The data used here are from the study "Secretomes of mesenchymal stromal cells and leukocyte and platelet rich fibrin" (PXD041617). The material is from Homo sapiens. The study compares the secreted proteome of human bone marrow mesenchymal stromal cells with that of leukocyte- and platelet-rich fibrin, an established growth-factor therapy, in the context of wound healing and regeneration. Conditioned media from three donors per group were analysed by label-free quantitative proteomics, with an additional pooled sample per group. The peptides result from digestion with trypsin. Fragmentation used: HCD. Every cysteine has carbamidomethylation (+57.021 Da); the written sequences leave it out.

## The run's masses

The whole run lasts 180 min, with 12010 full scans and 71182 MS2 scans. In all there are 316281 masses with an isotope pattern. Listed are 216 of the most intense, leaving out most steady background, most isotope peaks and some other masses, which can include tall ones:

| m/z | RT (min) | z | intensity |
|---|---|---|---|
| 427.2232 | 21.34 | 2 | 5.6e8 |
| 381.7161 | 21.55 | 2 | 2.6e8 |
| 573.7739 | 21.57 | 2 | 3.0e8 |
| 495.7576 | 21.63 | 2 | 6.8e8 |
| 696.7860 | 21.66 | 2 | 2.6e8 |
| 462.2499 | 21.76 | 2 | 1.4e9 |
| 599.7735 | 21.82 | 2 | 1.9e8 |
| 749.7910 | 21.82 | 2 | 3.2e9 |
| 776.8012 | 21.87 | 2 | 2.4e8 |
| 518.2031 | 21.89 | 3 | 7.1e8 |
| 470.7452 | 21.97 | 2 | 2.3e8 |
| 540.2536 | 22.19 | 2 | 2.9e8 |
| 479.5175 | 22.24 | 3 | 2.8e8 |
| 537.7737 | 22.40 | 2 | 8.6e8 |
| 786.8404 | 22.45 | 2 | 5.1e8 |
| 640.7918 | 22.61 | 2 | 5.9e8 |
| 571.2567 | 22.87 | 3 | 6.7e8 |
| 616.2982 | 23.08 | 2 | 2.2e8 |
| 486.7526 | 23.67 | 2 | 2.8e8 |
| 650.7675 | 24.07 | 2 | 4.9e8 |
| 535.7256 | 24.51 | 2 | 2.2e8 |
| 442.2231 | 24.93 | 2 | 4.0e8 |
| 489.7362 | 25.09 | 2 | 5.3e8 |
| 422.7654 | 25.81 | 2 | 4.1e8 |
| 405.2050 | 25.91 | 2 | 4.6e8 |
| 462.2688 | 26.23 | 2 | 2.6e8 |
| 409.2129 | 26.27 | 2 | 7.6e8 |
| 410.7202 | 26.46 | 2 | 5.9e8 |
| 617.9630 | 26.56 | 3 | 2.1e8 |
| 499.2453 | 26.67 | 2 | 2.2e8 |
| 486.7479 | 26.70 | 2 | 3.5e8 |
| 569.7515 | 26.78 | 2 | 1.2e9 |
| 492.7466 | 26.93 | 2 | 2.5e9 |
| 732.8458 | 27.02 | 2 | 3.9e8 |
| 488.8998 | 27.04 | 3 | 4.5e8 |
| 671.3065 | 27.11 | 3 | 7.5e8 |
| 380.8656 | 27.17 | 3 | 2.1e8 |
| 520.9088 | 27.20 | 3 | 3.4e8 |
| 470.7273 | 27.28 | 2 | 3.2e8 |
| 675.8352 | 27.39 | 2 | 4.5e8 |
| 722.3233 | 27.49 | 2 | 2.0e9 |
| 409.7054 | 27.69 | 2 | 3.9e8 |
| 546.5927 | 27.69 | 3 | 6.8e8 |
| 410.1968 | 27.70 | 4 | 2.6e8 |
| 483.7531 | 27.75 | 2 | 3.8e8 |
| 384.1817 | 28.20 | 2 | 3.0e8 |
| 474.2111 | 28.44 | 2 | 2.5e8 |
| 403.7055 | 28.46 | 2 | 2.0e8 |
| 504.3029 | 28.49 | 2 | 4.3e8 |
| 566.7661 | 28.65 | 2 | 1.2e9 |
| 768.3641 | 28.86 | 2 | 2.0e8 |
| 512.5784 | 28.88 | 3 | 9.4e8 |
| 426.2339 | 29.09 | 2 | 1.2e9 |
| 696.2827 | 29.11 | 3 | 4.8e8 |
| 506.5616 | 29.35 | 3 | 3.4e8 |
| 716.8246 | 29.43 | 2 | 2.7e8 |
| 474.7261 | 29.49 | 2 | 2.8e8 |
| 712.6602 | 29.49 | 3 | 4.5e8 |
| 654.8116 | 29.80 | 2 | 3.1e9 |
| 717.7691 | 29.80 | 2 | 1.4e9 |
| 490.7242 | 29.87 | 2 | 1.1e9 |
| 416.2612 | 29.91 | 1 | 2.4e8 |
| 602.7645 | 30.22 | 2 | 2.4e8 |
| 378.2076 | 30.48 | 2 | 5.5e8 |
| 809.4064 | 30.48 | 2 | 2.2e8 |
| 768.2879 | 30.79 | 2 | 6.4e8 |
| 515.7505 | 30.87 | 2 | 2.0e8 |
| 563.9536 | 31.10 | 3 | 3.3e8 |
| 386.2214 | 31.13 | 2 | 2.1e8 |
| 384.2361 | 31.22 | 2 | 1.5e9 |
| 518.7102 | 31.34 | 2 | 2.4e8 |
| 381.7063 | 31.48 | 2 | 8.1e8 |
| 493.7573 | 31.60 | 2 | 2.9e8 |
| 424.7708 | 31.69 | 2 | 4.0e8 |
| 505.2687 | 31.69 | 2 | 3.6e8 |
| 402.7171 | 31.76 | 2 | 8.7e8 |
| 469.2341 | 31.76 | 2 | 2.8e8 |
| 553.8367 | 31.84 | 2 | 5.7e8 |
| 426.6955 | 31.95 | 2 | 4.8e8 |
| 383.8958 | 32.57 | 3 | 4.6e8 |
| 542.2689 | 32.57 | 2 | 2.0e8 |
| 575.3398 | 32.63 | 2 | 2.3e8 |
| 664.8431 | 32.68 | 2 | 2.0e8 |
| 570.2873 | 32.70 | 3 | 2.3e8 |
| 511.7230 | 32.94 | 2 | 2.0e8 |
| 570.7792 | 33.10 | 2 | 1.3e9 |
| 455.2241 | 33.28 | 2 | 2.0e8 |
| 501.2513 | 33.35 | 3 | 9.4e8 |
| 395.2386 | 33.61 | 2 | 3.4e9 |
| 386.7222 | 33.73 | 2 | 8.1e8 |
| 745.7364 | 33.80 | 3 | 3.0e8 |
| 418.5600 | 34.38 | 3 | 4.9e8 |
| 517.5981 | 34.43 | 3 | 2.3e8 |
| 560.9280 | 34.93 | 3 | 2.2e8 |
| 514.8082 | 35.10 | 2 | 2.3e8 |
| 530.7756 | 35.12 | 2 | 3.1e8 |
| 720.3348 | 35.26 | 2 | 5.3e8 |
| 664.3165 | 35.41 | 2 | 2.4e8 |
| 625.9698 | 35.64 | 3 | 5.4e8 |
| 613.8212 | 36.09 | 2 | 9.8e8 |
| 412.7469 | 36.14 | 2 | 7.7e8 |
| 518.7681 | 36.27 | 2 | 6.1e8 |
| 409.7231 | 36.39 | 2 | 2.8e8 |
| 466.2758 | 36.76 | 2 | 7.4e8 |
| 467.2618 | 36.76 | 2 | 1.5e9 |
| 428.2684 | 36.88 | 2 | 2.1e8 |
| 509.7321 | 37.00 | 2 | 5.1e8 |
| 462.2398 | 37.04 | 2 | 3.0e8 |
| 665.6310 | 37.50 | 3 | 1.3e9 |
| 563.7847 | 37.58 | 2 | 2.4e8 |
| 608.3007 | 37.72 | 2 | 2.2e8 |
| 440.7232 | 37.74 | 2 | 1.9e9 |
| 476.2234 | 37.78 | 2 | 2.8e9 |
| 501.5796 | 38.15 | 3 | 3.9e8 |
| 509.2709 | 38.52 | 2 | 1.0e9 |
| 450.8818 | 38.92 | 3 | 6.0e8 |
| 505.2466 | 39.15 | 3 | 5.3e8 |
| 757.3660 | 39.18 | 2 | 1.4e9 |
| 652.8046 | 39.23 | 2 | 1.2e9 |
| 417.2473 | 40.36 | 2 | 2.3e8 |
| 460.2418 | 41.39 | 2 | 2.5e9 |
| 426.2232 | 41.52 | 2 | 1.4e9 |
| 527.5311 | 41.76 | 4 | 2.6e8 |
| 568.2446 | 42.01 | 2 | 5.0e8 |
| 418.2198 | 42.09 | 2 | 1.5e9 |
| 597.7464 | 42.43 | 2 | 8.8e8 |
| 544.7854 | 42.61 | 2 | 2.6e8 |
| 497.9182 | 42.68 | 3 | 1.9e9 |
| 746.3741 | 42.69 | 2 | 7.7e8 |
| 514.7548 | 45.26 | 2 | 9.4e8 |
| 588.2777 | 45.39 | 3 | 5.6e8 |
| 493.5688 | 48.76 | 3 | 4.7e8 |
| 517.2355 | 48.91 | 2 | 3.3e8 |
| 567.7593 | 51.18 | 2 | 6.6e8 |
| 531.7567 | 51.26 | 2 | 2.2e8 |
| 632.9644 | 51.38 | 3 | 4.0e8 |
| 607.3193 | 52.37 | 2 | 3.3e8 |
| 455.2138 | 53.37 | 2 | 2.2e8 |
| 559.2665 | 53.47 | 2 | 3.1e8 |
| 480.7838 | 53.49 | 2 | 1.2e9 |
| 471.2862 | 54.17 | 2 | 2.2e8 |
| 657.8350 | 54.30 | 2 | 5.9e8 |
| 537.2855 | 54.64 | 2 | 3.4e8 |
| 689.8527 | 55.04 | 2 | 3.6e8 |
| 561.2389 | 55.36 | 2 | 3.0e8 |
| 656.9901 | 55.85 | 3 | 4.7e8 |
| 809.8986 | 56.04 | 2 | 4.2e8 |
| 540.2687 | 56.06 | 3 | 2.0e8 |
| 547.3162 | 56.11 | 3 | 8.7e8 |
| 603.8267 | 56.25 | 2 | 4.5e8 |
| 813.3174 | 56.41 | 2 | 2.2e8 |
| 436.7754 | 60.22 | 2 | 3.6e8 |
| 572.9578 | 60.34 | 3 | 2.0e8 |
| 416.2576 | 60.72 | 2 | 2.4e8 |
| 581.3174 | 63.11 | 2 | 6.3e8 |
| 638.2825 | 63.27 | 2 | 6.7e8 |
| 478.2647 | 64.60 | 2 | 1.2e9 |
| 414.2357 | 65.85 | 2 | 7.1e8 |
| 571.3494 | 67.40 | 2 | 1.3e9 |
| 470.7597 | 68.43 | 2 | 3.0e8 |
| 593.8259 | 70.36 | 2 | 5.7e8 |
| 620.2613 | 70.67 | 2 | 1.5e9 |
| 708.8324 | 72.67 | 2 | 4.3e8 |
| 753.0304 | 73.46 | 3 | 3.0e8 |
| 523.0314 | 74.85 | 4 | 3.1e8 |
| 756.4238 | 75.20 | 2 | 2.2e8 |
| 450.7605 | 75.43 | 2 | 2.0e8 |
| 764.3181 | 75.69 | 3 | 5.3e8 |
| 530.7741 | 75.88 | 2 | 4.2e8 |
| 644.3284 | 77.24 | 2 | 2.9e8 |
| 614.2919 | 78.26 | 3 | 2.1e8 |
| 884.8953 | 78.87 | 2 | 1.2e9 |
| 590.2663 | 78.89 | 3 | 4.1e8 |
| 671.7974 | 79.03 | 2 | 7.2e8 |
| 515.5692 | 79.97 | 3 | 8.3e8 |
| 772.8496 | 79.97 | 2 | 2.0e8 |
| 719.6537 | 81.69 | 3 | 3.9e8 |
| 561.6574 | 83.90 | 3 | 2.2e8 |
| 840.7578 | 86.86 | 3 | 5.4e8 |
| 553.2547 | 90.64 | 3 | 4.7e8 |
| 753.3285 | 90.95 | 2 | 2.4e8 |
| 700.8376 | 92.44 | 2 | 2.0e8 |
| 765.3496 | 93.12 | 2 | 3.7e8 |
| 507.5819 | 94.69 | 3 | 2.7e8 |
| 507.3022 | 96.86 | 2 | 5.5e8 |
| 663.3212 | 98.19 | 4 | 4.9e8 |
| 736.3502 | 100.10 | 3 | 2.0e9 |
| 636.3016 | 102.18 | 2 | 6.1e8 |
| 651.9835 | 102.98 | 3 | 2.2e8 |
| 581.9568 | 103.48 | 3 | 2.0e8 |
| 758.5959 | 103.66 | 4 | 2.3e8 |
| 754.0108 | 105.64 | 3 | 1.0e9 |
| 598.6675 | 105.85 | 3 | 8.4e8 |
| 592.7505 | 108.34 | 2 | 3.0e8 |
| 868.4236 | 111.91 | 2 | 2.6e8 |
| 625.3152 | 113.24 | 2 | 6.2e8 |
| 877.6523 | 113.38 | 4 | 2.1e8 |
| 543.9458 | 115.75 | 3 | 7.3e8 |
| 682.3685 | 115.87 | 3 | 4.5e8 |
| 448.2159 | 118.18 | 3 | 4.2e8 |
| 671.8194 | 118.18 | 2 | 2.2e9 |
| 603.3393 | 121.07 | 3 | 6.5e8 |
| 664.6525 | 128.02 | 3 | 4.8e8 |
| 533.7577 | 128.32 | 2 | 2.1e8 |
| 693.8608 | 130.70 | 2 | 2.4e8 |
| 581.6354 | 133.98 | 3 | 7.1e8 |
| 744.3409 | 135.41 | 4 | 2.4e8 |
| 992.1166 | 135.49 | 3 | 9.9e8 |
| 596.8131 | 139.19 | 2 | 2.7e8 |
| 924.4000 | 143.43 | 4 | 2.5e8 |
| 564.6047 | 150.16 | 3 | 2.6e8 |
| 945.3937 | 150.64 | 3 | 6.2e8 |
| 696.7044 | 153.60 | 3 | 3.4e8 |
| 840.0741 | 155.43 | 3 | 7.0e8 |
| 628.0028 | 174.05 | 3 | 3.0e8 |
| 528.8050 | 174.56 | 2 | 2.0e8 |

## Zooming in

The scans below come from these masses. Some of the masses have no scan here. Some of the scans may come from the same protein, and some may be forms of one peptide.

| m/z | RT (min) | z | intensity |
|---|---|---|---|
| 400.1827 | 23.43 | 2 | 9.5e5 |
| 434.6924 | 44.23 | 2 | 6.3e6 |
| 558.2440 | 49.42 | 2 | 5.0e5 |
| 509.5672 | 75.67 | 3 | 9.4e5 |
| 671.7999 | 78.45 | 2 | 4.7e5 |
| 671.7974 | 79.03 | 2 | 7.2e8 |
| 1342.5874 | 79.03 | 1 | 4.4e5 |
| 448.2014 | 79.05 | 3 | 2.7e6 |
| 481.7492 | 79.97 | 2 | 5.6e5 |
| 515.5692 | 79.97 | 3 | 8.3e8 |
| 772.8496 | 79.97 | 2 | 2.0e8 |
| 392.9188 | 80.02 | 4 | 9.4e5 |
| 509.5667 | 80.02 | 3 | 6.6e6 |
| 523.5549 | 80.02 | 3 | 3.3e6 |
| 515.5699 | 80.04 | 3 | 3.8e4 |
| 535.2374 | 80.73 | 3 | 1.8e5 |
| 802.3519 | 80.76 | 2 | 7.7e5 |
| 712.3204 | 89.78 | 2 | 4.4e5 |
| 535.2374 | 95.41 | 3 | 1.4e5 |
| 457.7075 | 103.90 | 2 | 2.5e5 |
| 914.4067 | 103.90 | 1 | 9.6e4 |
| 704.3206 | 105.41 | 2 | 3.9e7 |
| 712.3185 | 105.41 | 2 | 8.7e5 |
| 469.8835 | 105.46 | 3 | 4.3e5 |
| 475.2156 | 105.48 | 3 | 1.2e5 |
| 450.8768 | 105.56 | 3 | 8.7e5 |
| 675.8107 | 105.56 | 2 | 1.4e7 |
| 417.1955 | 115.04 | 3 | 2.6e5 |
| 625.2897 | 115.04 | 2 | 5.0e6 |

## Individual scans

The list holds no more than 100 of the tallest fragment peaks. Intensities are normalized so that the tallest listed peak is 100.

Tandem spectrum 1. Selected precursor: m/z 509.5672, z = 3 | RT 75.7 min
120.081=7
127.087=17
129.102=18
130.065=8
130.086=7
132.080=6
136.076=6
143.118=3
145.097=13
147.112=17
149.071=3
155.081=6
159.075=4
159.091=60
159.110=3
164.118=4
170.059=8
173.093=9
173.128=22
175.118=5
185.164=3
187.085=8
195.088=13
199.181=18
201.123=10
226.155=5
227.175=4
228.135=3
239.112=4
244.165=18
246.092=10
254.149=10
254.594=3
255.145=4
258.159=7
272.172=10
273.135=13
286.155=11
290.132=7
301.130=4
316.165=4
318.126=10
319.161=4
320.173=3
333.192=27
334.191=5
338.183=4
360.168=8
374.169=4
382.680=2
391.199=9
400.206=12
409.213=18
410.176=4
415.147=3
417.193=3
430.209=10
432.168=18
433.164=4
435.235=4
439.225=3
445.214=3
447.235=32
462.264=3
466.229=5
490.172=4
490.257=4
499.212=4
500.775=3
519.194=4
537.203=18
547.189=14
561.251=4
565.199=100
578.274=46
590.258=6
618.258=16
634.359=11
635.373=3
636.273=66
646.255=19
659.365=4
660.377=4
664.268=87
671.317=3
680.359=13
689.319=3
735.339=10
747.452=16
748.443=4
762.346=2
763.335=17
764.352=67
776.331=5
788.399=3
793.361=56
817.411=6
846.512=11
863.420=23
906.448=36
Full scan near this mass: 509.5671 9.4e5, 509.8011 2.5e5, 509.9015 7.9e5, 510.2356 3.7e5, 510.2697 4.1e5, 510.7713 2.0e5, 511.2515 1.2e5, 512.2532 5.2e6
Putative peptide: HGT[-18.0106]DDGVVWMNWK
Probability: 35%
Close rivals: HGTD[-18.0106]DGVVWMNWK (prob. 25%); HGTDD[-18.0106]GVVWMNWK (prob. 25%)
Too few site-determining ions to place the modification firmly.
Source protein: Fibrinogen beta chain (FGB, P02675)
What each peak is under the best match:
129.102 y1-H2O
130.086 y1-NH3
147.112 y1
159.091 immonium W
195.088 b2
246.092 int MN
254.594 b5(2+)
258.159 int VW-CO
273.135 int NW-CO
286.155 int VW
290.132 int WM-CO
301.130 int NW
316.165 y2-NH3
318.126 int WM
333.192 y2
374.169 y5-NH3(2+)
382.680 y5(2+)
417.193 y10(3+)
430.209 y3-NH3
432.168 int WMN
447.235 y3
490.172 b5-H2O
537.203 a6
547.189 b6-H2O
561.251 y4-NH3
565.199 b6
578.274 y4
636.273 a7
646.255 b7-H2O
664.268 b7
735.339 a8
763.335 b8
764.352 y5
863.420 y6

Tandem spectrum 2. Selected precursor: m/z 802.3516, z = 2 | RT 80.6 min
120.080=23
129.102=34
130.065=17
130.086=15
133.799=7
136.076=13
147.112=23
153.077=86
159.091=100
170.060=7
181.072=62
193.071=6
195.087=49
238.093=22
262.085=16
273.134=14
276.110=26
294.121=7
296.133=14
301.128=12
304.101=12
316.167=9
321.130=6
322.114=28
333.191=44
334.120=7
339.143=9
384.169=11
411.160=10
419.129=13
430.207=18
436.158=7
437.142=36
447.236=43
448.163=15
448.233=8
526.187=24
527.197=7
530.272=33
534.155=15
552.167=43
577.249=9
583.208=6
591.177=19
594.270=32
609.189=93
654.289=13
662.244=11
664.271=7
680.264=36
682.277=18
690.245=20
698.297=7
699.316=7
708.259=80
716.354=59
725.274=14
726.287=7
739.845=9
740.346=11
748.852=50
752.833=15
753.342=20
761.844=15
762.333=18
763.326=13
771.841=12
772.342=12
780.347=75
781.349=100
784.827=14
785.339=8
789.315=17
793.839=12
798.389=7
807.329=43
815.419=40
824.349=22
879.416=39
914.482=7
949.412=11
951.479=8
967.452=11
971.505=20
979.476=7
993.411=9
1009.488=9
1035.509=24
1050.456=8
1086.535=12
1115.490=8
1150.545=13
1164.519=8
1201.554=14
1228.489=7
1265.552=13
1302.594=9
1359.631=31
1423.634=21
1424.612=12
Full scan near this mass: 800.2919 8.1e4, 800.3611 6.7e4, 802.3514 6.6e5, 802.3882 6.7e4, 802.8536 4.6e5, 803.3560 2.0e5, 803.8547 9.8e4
Putative peptide: [+43.0058]-HGTDDGVVWM[+15.9949]NWK
Probability: 85%
Source protein: Fibrinogen beta chain (FGB, P02675)
What each peak is:
129.102 y1-H2O
130.086 y1-NH3
147.112 y1
153.077 a1
159.091 immonium W
181.072 b1
238.093 b2
316.167 y2-NH3
321.130 b3-H2O
333.191 y2
339.143 b3
430.207 y3-NH3
436.158 b4-H2O
447.236 y3
448.163 int WM[+15.9949]N
530.272 y4-CH4SO
577.249 y4-NH3
594.270 y4
716.354 y5-CH4SO
725.274 b7
763.326 y5-NH3
780.347 y5
793.839 prec-NH3(2+)
815.419 y6-CH4SO
824.349 b8
879.416 y6
914.482 y7-CH4SO
971.505 y8-CH4SO
1035.509 y8
1086.535 y9-CH4SO
1150.545 y9
1201.554 y10-CH4SO
1265.552 y10
1359.631 y12-CH4SO
1423.634 y12

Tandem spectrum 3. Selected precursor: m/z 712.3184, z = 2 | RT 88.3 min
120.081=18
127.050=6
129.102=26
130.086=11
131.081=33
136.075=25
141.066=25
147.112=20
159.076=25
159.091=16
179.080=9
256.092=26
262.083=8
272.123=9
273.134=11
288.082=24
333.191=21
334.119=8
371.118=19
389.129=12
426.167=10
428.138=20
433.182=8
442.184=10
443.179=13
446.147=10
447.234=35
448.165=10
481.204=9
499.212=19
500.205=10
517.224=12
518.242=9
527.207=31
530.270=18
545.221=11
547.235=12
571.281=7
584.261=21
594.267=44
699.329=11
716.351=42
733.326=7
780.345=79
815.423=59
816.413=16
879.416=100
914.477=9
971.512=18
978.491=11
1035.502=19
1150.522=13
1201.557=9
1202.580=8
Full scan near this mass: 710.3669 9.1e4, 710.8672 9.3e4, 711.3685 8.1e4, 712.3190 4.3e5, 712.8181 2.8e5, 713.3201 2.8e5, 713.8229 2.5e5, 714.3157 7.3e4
Relative to scan 2, the neutral mass is about 180.07 Da lighter. Recurring here: scan 2's y1, y2, y3, y4, y5, y6, y8 and y9. Moved by the same mass: scan 2's b3 to 159.076 (b2 here), b7 to 545.221 (b6 here).
Putative peptide: GTDDGVVWM[+15.9949]NWK
Probability: 98%
Source protein: Fibrinogen beta chain (FGB, P02675)
What each peak is:
129.102 y1-H2O
130.086 y1-NH3
131.081 a2
141.066 b2-H2O
147.112 y1
159.076 b2
159.091 immonium W
256.092 b3-H2O
262.083 int M[+15.9949]N
272.123 int DGV
288.082 int DDG
333.191 y2
334.119 int WM[+15.9949]
371.118 b4-H2O
389.129 b4
428.138 b5-H2O
446.147 b5
447.234 y3
448.165 int WM[+15.9949]N
517.224 a6
527.207 b6-H2O
530.270 y4-CH4SO
545.221 b6
594.267 y4
716.351 y5-CH4SO
780.345 y5
879.416 y6
971.512 y8-CH4SO
978.491 y7
1035.502 y8
1150.522 y9
1201.557 y10-CH4SO

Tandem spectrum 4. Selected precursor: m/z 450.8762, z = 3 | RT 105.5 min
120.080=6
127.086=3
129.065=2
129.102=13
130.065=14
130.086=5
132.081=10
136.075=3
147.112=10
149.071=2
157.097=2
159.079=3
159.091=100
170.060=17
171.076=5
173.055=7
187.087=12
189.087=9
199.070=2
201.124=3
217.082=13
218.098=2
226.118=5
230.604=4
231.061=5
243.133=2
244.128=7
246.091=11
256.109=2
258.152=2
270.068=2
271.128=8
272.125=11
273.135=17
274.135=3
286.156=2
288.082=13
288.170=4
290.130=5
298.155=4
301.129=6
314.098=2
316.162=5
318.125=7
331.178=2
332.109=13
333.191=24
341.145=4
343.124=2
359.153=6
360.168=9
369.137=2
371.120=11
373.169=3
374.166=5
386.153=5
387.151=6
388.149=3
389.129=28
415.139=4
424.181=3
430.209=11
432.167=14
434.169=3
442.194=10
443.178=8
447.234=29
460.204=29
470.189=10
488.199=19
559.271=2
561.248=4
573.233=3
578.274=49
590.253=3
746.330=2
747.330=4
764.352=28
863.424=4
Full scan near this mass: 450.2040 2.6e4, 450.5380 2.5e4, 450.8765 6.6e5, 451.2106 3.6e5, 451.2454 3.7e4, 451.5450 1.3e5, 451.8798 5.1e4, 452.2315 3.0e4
Against scan 3, this peptide measures about 73.02 Da lighter. The peaks in common include scan 3's y1, y2 and y3.
Putative peptide: TDDGVVWMNWK
Probability: 99%
Source protein: Fibrinogen beta chain (FGB, P02675)
What each peak is:
129.102 y1-H2O
130.086 y1-NH3
147.112 y1
157.097 int GV
159.091 immonium W
173.055 int DG
189.087 a2
199.070 b2-H2O
217.082 b2
218.098 int MN-CO
231.061 int DD
246.091 int MN
272.125 int DGV
273.135 int NW-CO
286.156 int VW
288.082 int DDG
290.130 int WM-CO
301.129 int NW
314.098 b3-H2O
316.162 y2-NH3
318.125 int WM
332.109 b3
333.191 y2
371.120 b4-H2O
374.166 y5-NH3(2+)
387.151 int DDGV
389.129 b4
430.209 y3-NH3
432.167 int WMN
447.234 y3
460.204 a5
470.189 b5-H2O
488.199 b5
561.248 y4-NH3
578.274 y4
747.330 y5-NH3
764.352 y5
863.424 y6

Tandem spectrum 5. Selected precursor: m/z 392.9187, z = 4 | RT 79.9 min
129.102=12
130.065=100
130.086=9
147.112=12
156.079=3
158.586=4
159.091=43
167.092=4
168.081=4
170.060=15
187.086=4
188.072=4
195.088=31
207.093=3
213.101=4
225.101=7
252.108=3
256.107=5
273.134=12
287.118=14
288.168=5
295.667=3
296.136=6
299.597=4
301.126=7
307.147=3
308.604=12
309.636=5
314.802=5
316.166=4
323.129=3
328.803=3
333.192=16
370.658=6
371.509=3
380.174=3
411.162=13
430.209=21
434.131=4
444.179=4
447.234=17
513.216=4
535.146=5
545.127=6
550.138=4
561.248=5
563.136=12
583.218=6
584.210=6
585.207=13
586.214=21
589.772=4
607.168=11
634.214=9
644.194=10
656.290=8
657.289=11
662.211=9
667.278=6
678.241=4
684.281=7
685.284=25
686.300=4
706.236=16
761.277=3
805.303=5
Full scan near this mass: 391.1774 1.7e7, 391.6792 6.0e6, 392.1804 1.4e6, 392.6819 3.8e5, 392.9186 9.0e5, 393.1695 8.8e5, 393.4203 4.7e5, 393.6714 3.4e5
Against scan 4, the neutral mass is about 218.04 Da heavier. Shared peaks include scan 4's y1, y2 and y3. Moved by the same mass: scan 4's b4 to 607.168 (b6 here), b5 to 706.236 (b7 here).
Putative peptide: HGTDDGVVWMNWK with an aluminium ion in place of three protons (+23.958 Da) (unlocalised)
Probability: 90%
Source protein: Fibrinogen beta chain (FGB, P02675)
What each peak is:
129.102 y1-H2O
130.086 y1-NH3
147.112 y1
158.586 y2-NH3(2+)
159.091 immonium W
167.092 a2
195.088 b2
296.136 b3
316.166 y2-NH3
333.192 y2
411.162 b4
430.209 y3-NH3
447.234 y3
561.248 y4-NH3
607.168 b6
678.241 a7
706.236 b7
805.303 b8

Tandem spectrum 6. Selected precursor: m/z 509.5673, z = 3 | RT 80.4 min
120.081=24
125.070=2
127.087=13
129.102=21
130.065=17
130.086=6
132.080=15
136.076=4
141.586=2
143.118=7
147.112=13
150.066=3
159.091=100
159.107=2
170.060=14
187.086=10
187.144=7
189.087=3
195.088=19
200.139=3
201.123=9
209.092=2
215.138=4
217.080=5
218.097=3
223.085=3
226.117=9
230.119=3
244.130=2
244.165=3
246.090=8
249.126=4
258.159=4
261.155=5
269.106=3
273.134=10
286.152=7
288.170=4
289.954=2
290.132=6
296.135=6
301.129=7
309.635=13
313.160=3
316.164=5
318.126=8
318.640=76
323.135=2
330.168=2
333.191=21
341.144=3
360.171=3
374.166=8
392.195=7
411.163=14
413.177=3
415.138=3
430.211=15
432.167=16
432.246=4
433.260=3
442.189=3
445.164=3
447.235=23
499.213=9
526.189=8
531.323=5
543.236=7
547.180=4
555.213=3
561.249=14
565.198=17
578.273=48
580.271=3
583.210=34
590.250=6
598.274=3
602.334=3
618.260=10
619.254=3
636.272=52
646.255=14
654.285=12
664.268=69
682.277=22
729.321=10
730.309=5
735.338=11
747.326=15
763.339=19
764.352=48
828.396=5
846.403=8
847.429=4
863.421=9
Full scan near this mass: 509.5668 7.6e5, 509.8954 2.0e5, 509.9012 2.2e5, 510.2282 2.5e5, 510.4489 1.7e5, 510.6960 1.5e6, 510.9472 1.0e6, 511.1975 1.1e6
Putative peptide: unidentified

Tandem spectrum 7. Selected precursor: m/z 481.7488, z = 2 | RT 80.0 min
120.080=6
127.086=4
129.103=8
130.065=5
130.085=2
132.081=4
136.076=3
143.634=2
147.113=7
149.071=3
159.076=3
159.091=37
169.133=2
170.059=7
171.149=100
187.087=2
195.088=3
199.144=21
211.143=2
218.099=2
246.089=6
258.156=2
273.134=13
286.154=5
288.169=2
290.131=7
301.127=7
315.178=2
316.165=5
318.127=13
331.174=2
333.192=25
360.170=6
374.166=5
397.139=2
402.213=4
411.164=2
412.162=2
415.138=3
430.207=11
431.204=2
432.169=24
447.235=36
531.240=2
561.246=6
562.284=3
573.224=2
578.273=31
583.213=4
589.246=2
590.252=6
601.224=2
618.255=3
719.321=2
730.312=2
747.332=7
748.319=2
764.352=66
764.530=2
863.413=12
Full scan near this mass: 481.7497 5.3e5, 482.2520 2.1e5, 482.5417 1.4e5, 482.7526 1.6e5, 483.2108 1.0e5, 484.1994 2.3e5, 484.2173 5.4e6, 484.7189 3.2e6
Relative to scan 4, the neutral mass is about 388.12 Da lighter. Recurring here: that scan's y1, y2, y3, y4 and y5.
Putative peptide: VVWMNWK
Probability: 99%
Source protein: Fibrinogen beta chain (FGB, P02675)
What each peak is:
129.103 y1-H2O
130.085 y1-NH3
147.113 y1
159.091 immonium W
171.149 a2
199.144 b2
246.089 int MN
273.134 int NW-CO
286.154 int VW
290.131 int WM-CO
301.127 int NW
316.165 y2-NH3
318.127 int WM
333.192 y2
374.166 y5-NH3(2+)
430.207 y3-NH3
432.169 int WMN
447.235 y3
531.240 int VWMN
561.246 y4-NH3
578.273 y4
747.332 y5-NH3
764.352 y5

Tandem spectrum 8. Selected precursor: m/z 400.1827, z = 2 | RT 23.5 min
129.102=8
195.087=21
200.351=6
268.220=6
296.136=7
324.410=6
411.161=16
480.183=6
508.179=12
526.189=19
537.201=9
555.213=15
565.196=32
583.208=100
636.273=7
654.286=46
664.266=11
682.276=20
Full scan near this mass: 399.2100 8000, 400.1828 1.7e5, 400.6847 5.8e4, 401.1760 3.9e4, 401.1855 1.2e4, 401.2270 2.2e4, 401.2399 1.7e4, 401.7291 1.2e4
Compared with scan 5, the neutral mass is about 769.29 Da lighter. Recurring here: that scan's b2, b3 and b4.
Putative peptide: HGTDDGVV
Probability: 99%
Source protein: Fibrinogen beta chain (FGB, P02675)
What each peak is:
195.087 b2
296.136 b3
411.161 b4
508.179 b5-H2O
526.189 b5
555.213 a6
565.196 b6-H2O
583.208 b6
654.286 a7
664.266 b7-H2O
682.276 b7

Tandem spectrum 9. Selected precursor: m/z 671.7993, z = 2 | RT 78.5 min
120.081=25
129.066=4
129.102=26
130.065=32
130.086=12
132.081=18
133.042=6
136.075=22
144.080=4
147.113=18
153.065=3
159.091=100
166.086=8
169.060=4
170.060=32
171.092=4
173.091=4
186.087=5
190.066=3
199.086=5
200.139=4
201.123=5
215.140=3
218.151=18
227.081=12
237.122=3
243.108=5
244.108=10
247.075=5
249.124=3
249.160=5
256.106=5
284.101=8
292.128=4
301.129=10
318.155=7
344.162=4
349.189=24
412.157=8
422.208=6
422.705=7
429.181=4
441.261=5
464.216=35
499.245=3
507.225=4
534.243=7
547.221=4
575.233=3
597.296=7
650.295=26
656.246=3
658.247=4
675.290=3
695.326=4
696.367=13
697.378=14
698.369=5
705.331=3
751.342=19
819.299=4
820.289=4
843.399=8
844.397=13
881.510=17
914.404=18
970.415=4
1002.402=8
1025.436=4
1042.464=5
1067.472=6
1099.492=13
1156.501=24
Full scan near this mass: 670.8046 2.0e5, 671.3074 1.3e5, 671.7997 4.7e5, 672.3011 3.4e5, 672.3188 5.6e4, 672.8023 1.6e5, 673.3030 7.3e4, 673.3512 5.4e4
Putative peptide: WGGQYTWDMAK
Probability: 99%
Source protein: Fibrinogen beta chain (FGB, P02675)
What each peak is:
129.102 y1-H2O
130.086 y1-NH3
136.075 immonium Y
147.113 y1
159.091 immonium W
186.087 int GQ
200.139 y2-H2O
201.123 y2-NH3
218.151 y2
243.108 int GGQ
244.108 b2
247.075 int DM
292.128 int QY
301.129 b3
349.189 y3
412.157 b4-NH3
464.216 y4
650.295 y5
675.290 b6-H2O
751.342 y6
914.404 y7
1025.436 y8-NH3
1042.464 y8
1099.492 y9
1156.501 y10

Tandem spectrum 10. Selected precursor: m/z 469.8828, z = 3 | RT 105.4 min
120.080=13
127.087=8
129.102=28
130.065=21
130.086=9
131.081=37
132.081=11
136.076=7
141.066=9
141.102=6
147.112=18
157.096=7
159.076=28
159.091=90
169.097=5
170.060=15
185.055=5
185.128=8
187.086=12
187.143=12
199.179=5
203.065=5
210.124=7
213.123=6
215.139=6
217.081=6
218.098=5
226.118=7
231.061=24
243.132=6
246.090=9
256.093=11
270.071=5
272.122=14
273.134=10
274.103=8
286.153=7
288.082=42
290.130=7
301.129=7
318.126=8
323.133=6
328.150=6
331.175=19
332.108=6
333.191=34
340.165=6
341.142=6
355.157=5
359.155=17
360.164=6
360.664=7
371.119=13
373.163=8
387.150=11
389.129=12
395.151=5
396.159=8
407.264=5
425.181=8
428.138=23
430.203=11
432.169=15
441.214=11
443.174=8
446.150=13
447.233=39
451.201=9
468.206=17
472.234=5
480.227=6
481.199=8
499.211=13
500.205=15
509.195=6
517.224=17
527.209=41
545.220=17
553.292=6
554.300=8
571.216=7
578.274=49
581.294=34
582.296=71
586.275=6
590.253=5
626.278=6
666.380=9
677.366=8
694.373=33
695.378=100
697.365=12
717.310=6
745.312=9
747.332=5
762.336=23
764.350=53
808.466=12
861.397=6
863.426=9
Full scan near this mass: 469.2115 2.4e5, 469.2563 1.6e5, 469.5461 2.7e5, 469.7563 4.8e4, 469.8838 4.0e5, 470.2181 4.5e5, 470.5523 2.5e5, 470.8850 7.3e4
Relative to scan 3, the neutral mass is about 16.00 Da lighter. The peaks in common include scan 3's b2, b4, b5, b6, y1, y2 and y3. Shifted by that mass: scan 3's y4 to 578.274, y5 to 764.350, y6 to 863.426.
Putative peptide: GTDDGVVWMNWK
Probability: 99%
Source protein: Fibrinogen beta chain (FGB, P02675)
What each peak is:
129.102 y1-H2O
130.086 y1-NH3
131.081 a2
141.066 b2-H2O
147.112 y1
159.076 b2
159.091 immonium W
256.093 b3-H2O
272.122 int DGV
274.103 b3
288.082 int DDG
332.108 int TDD
333.191 y2
371.119 b4-H2O
387.150 int DDGV
389.129 b4
428.138 b5-H2O
430.203 y3-NH3
432.169 int WMN
446.150 b5
447.233 y3
517.224 a6
527.209 b6-H2O
545.220 b6
578.274 y4
626.278 b7-H2O
747.332 y5-NH3
764.350 y5
863.426 y6

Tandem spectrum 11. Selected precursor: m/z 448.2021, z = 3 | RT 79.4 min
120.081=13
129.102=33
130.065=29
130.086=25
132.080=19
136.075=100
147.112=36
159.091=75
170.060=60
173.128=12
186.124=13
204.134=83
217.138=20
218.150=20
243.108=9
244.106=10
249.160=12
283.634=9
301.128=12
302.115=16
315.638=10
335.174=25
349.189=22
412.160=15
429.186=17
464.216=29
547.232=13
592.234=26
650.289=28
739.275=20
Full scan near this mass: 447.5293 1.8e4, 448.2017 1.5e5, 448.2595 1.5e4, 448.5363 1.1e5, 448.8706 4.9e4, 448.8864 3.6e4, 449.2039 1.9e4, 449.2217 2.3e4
The same neutral mass as scan 9, at another charge. Shared peaks include that scan's b2, b3, y1, y2, y3, y4 and y5.
Putative peptide: WGGQYTWDMAK
Probability: 99%
Source protein: Fibrinogen beta chain (FGB, P02675)
What each peak is:
129.102 y1-H2O
130.086 y1-NH3
136.075 immonium Y
147.112 y1
159.091 immonium W
218.150 y2
243.108 int GGQ
244.106 b2
301.128 b3
349.189 y3
412.160 b4-NH3
429.186 b4
464.216 y4
650.289 y5

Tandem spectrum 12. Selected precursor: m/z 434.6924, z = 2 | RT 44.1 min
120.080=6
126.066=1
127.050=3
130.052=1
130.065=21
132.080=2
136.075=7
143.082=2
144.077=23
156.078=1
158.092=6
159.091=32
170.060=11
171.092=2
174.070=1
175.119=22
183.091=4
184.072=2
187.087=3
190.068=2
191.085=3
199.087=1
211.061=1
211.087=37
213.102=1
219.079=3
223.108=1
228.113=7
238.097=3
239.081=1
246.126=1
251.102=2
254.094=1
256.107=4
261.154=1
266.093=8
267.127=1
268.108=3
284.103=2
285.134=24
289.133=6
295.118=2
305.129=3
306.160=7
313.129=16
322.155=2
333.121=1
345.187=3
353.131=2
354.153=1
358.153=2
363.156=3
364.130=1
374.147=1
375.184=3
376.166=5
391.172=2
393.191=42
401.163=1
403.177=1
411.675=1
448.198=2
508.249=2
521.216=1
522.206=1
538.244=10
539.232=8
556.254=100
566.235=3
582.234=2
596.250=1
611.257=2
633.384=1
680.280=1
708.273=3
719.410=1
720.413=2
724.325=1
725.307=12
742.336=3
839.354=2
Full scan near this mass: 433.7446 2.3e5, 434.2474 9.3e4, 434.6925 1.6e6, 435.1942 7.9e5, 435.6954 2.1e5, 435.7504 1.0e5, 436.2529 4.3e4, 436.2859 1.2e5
Putative peptide: GS[-18.0106]WYSMR
Probability: 90%
Source protein: Fibrinogen beta chain (FGB, P02675)
What each peak is:
127.050 b2
136.075 immonium Y
158.092 y1-NH3
159.091 immonium W
175.119 y1
191.085 int SM-CO
219.079 int SM
223.108 int YS-CO
228.113 int S[-18.0106]W-CO
238.097 int S[-18.0106]W-H2O
251.102 int YS
256.107 int S[-18.0106]W
285.134 a3
289.133 y2-NH3
295.118 b3-H2O
306.160 y2
313.129 b3
363.156 y5-NH3(2+)
375.184 y3-H2O
376.166 y3-NH3
393.191 y3
538.244 y4-H2O
539.232 y4-NH3
556.254 y4
724.325 y5-H2O
725.307 y5-NH3
742.336 y5

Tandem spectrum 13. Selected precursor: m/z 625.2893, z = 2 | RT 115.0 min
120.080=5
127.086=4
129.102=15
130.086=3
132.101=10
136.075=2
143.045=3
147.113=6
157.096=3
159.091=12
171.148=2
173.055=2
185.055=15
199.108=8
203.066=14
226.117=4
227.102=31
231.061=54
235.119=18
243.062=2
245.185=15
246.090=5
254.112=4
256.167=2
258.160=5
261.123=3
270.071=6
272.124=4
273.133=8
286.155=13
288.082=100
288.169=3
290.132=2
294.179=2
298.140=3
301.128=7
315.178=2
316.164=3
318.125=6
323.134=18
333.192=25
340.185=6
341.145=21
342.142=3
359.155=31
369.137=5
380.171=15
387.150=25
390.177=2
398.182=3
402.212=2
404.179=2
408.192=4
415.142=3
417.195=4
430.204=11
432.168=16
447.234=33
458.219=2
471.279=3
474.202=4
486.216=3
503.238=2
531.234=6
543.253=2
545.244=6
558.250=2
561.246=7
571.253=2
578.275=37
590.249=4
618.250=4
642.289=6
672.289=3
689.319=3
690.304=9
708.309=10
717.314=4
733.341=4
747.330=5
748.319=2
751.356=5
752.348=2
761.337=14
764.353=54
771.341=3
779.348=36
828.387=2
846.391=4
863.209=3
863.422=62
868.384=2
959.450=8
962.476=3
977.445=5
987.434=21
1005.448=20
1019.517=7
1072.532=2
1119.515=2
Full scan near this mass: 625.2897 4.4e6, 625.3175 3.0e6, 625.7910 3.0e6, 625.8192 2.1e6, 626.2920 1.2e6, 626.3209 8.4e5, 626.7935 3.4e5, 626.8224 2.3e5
Against scan 4, the neutral mass is about 101.04 Da lighter. Recurring here: that scan's y1, y2, y3, y4, y5 and y6. Shifted by that mass: that scan's b3 to 231.061 (b2 here), b4 to 288.082 (b3 here), b5 to 387.150 (b4 here).
Putative peptide: DDGVVWMNWK
Probability: 99%
Source protein: Fibrinogen beta chain (FGB, P02675)
What each peak is:
129.102 y1-H2O
130.086 y1-NH3
147.113 y1
157.096 int GV
159.091 immonium W
173.055 int DG
203.066 a2
231.061 b2
246.090 int MN
256.167 int GVV
258.160 int VW-CO
270.071 b3-H2O
272.124 int DGV
273.133 int NW-CO
286.155 int VW
288.082 b3
290.132 int WM-CO
301.128 int NW
315.178 y2-H2O
316.164 y2-NH3
318.125 int WM
333.192 y2
359.155 a4
369.137 b4-H2O
387.150 b4
417.195 int VWM
430.204 y3-NH3
432.168 int WMN
447.234 y3
486.216 b5
531.234 int VWMN
561.246 y4-NH3
578.275 y4
618.250 int WMNW
747.330 y5-NH3
764.353 y5
846.391 y6-NH3
863.422 y6
1019.517 y8

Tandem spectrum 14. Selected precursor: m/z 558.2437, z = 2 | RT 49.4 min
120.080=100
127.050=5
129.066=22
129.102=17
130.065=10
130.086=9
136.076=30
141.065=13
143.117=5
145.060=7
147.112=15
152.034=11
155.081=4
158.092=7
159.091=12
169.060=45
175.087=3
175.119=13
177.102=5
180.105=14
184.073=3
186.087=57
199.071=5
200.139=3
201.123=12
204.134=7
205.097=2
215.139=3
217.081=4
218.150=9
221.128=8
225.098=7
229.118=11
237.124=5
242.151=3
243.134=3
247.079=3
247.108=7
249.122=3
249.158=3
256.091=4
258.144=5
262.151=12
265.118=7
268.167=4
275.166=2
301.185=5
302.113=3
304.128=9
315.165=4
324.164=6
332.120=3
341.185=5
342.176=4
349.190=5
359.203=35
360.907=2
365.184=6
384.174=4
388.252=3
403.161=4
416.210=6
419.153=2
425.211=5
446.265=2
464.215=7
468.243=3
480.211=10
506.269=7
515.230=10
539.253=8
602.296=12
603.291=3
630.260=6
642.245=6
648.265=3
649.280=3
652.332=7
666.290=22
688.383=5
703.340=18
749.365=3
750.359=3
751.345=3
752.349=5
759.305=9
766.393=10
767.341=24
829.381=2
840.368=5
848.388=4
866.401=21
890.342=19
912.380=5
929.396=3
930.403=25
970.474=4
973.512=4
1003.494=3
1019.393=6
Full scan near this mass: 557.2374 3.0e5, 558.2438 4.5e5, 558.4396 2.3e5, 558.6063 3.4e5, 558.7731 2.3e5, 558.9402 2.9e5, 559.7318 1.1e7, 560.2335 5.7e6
Putative peptide: GQYTWDM[+15.9949]AK
Probability: 75%
Close rivals: GQYTW[+15.9949]DMAK (prob. 25%)
Too few site-determining ions to place the modification firmly.
Source protein: Fibrinogen beta chain (FGB, P02675)
What each peak is under the best match:
129.102 y1-H2O
130.086 y1-NH3
136.076 immonium Y
147.112 y1
158.092 a2
159.091 immonium W
169.060 b2-NH3
186.087 b2
200.139 y2-H2O
201.123 y2-NH3
218.150 y2
301.185 y3-CH4SO
332.120 b3-NH3
365.184 y3
384.174 y6(2+)
403.161 int TWD
416.210 y4-CH4SO
480.211 y4
602.296 y5-CH4SO
666.290 y5
703.340 y6-CH4SO
767.341 y6
866.401 y7-CH4SO
912.380 y7-H2O
930.403 y7

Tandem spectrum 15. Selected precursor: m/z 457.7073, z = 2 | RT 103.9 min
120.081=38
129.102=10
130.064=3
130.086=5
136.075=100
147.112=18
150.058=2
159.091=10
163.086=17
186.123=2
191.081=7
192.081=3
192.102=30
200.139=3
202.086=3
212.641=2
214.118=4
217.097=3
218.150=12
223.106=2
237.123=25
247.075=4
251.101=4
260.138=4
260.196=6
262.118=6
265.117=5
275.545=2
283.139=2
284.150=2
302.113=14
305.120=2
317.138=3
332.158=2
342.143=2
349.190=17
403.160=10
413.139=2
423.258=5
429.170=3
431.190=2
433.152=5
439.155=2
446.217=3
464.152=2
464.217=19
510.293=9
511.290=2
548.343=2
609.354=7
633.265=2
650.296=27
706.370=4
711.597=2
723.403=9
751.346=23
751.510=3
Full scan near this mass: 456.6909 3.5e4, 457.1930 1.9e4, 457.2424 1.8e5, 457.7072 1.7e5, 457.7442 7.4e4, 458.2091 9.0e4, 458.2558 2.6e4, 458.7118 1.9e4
Compared with scan 9, this peptide measures about 428.18 Da lighter. The peaks in common include scan 9's y1, y2, y3, y4, y5 and y6.
Putative peptide: YTWDMAK
Probability: 99%
Source protein: Fibrinogen beta chain (FGB, P02675)
What each peak is:
129.102 y1-H2O
130.086 y1-NH3
136.075 immonium Y
147.112 y1
159.091 immonium W
200.139 y2-H2O
218.150 y2
237.123 a2
247.075 int DM
265.117 b2
302.113 int WD
317.138 y5-NH3(2+)
349.190 y3
403.160 int TWD
433.152 int WDM
464.217 y4
633.265 y5-NH3
650.296 y5
751.346 y6

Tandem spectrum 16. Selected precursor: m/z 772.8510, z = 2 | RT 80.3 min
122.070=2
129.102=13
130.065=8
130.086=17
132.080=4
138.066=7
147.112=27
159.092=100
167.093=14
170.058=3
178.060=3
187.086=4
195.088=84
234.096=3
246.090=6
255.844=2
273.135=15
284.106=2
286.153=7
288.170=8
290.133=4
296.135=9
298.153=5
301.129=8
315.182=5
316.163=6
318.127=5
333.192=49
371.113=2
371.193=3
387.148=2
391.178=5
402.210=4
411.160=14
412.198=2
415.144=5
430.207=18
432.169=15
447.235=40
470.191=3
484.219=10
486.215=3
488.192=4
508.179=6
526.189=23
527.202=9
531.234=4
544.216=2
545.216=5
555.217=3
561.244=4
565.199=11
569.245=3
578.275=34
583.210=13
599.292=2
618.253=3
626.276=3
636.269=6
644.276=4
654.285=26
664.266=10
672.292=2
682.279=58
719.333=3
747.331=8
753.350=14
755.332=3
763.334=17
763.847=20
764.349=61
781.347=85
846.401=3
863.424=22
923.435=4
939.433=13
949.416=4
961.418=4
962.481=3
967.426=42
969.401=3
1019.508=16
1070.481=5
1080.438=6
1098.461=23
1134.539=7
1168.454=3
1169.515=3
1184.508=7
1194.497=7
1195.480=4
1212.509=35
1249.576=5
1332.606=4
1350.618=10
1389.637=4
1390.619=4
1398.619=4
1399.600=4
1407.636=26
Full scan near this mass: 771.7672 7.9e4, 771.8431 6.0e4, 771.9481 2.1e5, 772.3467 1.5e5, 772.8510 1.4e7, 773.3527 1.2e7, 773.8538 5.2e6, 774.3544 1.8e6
Relative to scan 5, this peptide measures about 23.96 Da lighter. Recurring here: that scan's b2, b3, b4, y1, y2 and y3. Shifted by that mass: that scan's b6 to 583.210, b7 to 682.279, b8 to 781.347.
Putative peptide: HGTDDGVVWMNWK
Probability: 99%
Source protein: Fibrinogen beta chain (FGB, P02675)
What each peak is:
129.102 y1-H2O
130.086 y1-NH3
147.112 y1
159.092 immonium W
167.093 a2
195.088 b2
246.090 int MN
273.135 int NW-CO
286.153 int VW
290.133 int WM-CO
296.135 b3
301.129 int NW
315.182 y2-H2O
316.163 y2-NH3
318.127 int WM
333.192 y2
371.193 int DGVV
387.148 int DDGV
391.178 b8(2+)
411.160 b4
430.207 y3-NH3
432.169 int WMN
447.235 y3
484.219 b9(2+)
508.179 b5-H2O
526.189 b5
555.217 a6
561.244 y4-NH3
565.199 b6-H2O
578.275 y4
583.210 b6
618.253 int WMNW
654.285 a7
664.266 b7-H2O
682.279 b7
747.331 y5-NH3
753.350 a8
763.334 b8-H2O
763.847 prec-H2O(2+)
764.349 y5
781.347 b8
846.401 y6-NH3
863.424 y6
939.433 a9
949.416 b9-H2O
962.481 y7
967.426 b9
1019.508 y8
1098.461 b10
1134.539 y9
1184.508 a11
1194.497 b11-H2O
1195.480 b11-NH3
1212.509 b11
1249.576 y10
1332.606 y11-H2O
1350.618 y11
1389.637 y12-H2O
1390.619 y12-NH3
1407.636 y12

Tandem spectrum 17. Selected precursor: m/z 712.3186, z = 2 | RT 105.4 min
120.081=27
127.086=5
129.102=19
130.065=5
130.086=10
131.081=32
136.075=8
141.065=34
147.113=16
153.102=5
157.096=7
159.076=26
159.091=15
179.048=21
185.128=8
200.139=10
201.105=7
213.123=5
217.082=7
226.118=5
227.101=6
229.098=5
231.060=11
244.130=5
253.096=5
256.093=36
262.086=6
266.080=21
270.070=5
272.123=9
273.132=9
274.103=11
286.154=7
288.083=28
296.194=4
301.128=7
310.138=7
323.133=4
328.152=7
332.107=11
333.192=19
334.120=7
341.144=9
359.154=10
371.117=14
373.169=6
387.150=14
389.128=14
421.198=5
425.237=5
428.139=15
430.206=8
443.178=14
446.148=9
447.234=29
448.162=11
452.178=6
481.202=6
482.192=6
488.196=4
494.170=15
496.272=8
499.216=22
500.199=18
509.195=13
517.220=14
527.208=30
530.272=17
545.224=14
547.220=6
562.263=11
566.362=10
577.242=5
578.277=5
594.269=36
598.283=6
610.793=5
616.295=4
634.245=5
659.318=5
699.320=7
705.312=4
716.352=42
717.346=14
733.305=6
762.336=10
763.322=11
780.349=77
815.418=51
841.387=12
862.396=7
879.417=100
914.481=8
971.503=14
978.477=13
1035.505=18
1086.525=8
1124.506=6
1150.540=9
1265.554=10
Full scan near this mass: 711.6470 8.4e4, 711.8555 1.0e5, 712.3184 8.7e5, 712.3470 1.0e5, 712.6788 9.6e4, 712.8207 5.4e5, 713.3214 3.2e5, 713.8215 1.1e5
Same precursor as scan 3, but 17 min later. The peaks in common include scan 3's y2, y3, y4, y5, y6, y7, y8 and y9.
Putative peptide: GTDDGVVWM[+15.9949]NWK
Probability: 95%
Source protein: Fibrinogen beta chain (FGB, P02675)
What each peak is:
129.102 y1-H2O
130.086 y1-NH3
131.081 a2
141.065 b2-H2O
147.113 y1
157.096 int GV
159.076 b2
159.091 immonium W
217.082 int TD
231.060 int DD
256.093 b3-H2O
262.086 int M[+15.9949]N
272.123 int DGV
273.132 int NW-CO
274.103 b3
286.154 int VW
288.083 int DDG
301.128 int NW
332.107 int TDD
333.192 y2
334.120 int WM[+15.9949]
371.117 b4-H2O
387.150 int DDGV
389.128 b4
428.139 b5-H2O
430.206 y3-NH3
446.148 b5
447.234 y3
448.162 int WM[+15.9949]N
517.220 a6
527.208 b6-H2O
530.272 y4-CH4SO
545.224 b6
577.242 y4-NH3
594.269 y4
634.245 int WM[+15.9949]NW
716.352 y5-CH4SO
763.322 y5-NH3
780.349 y5
815.418 y6-CH4SO
862.396 y6-NH3
879.417 y6
914.481 y7-CH4SO
971.503 y8-CH4SO
978.477 y7
1035.505 y8
1150.540 y9
1265.554 y10

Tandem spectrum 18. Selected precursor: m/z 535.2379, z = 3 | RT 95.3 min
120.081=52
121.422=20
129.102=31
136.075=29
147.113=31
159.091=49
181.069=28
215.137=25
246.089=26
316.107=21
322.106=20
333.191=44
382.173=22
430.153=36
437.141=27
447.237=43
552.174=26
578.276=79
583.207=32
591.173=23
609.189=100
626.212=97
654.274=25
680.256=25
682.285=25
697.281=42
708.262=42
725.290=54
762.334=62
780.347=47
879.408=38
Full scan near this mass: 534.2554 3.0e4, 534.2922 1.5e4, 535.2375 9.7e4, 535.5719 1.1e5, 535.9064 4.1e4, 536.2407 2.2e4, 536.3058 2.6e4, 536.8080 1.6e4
Same neutral mass as scan 2, in a different charge state, but 15 min later. A modification may sit on another residue here, which would move the fragments between the two sites. Shared peaks include that scan's b1, b7, y1, y2, y3, y5 and y6.
Putative peptide: [+43.0058]-HGTDDGVVW[+15.9949]MNWK
Probability: 80%
Close rivals: [+43.0058]-HGTDDGVVWM[+15.9949]NWK (prob. 5%)
Too few site-determining ions to place the modification firmly.
Source protein: Fibrinogen beta chain (FGB, P02675)
What each peak is under the best match:
129.102 y1-H2O
147.113 y1
159.091 immonium W
181.069 b1
246.089 int MN
333.191 y2
447.237 y3
578.276 y4
626.212 b6
725.290 b7
780.347 y5
879.408 y6

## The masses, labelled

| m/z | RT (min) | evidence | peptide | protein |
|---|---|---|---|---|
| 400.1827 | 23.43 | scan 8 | HGTDDGVV | FGB |
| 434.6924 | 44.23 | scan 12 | GS[-18.0106]WYSMR | FGB |
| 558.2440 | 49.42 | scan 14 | GQYTWDM[+15.9949]AK (site uncertain) | FGB |
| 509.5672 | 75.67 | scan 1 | HGT[-18.0106]DDGVVWMNWK (site uncertain) | FGB |
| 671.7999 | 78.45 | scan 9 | WGGQYTWDMAK | FGB |
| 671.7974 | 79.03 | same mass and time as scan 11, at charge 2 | WGGQYTWDMAK | FGB |
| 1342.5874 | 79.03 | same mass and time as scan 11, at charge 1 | WGGQYTWDMAK | FGB |
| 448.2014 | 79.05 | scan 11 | WGGQYTWDMAK | FGB |
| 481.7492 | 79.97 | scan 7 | VVWMNWK | FGB |
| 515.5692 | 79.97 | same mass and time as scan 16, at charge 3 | HGTDDGVVWMNWK | FGB |
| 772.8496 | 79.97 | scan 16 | HGTDDGVVWMNWK | FGB |
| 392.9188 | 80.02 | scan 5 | HGTDDGVVWMNWK + an aluminium ion in place of three protons (+23.958 Da) (site open) | FGB |
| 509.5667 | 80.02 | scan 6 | unknown | - |
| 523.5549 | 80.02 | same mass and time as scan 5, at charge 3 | HGTDDGVVWMNWK plus an aluminium ion in place of three protons (+23.958 Da), site not determined | FGB |
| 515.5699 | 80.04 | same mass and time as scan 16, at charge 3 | HGTDDGVVWMNWK | FGB |
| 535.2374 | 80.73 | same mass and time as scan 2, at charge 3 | [+43.0058]-HGTDDGVVWM[+15.9949]NWK | FGB |
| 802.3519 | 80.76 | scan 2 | [+43.0058]-HGTDDGVVWM[+15.9949]NWK | FGB |
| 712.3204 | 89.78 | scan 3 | GTDDGVVWM[+15.9949]NWK | FGB |
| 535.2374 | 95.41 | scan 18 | [+43.0058]-HGTDDGVVW[+15.9949]MNWK (site uncertain) | FGB |
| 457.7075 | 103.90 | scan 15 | YTWDMAK | FGB |
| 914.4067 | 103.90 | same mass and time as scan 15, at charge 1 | YTWDMAK | FGB |
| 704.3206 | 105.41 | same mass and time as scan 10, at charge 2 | GTDDGVVWMNWK | FGB |
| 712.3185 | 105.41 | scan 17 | GTDDGVVWM[+15.9949]NWK | FGB |
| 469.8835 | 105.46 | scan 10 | GTDDGVVWMNWK | FGB |
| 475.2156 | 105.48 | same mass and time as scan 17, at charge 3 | GTDDGVVWM[+15.9949]NWK | FGB |
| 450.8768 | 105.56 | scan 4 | TDDGVVWMNWK | FGB |
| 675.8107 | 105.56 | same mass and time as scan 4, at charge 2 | TDDGVVWMNWK | FGB |
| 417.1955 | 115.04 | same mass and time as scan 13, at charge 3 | DDGVVWMNWK | FGB |
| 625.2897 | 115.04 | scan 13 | DDGVVWMNWK | FGB |

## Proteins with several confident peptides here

- Scans 1, 2, 3, 4, 5, 7, 8, 9, 10, 11, 12, 13, 14, 15, 16, 17 and 18: 10 peptides of Fibrinogen beta chain (FGB, P02675). These scans cover residues 448-478 of its 491 residues.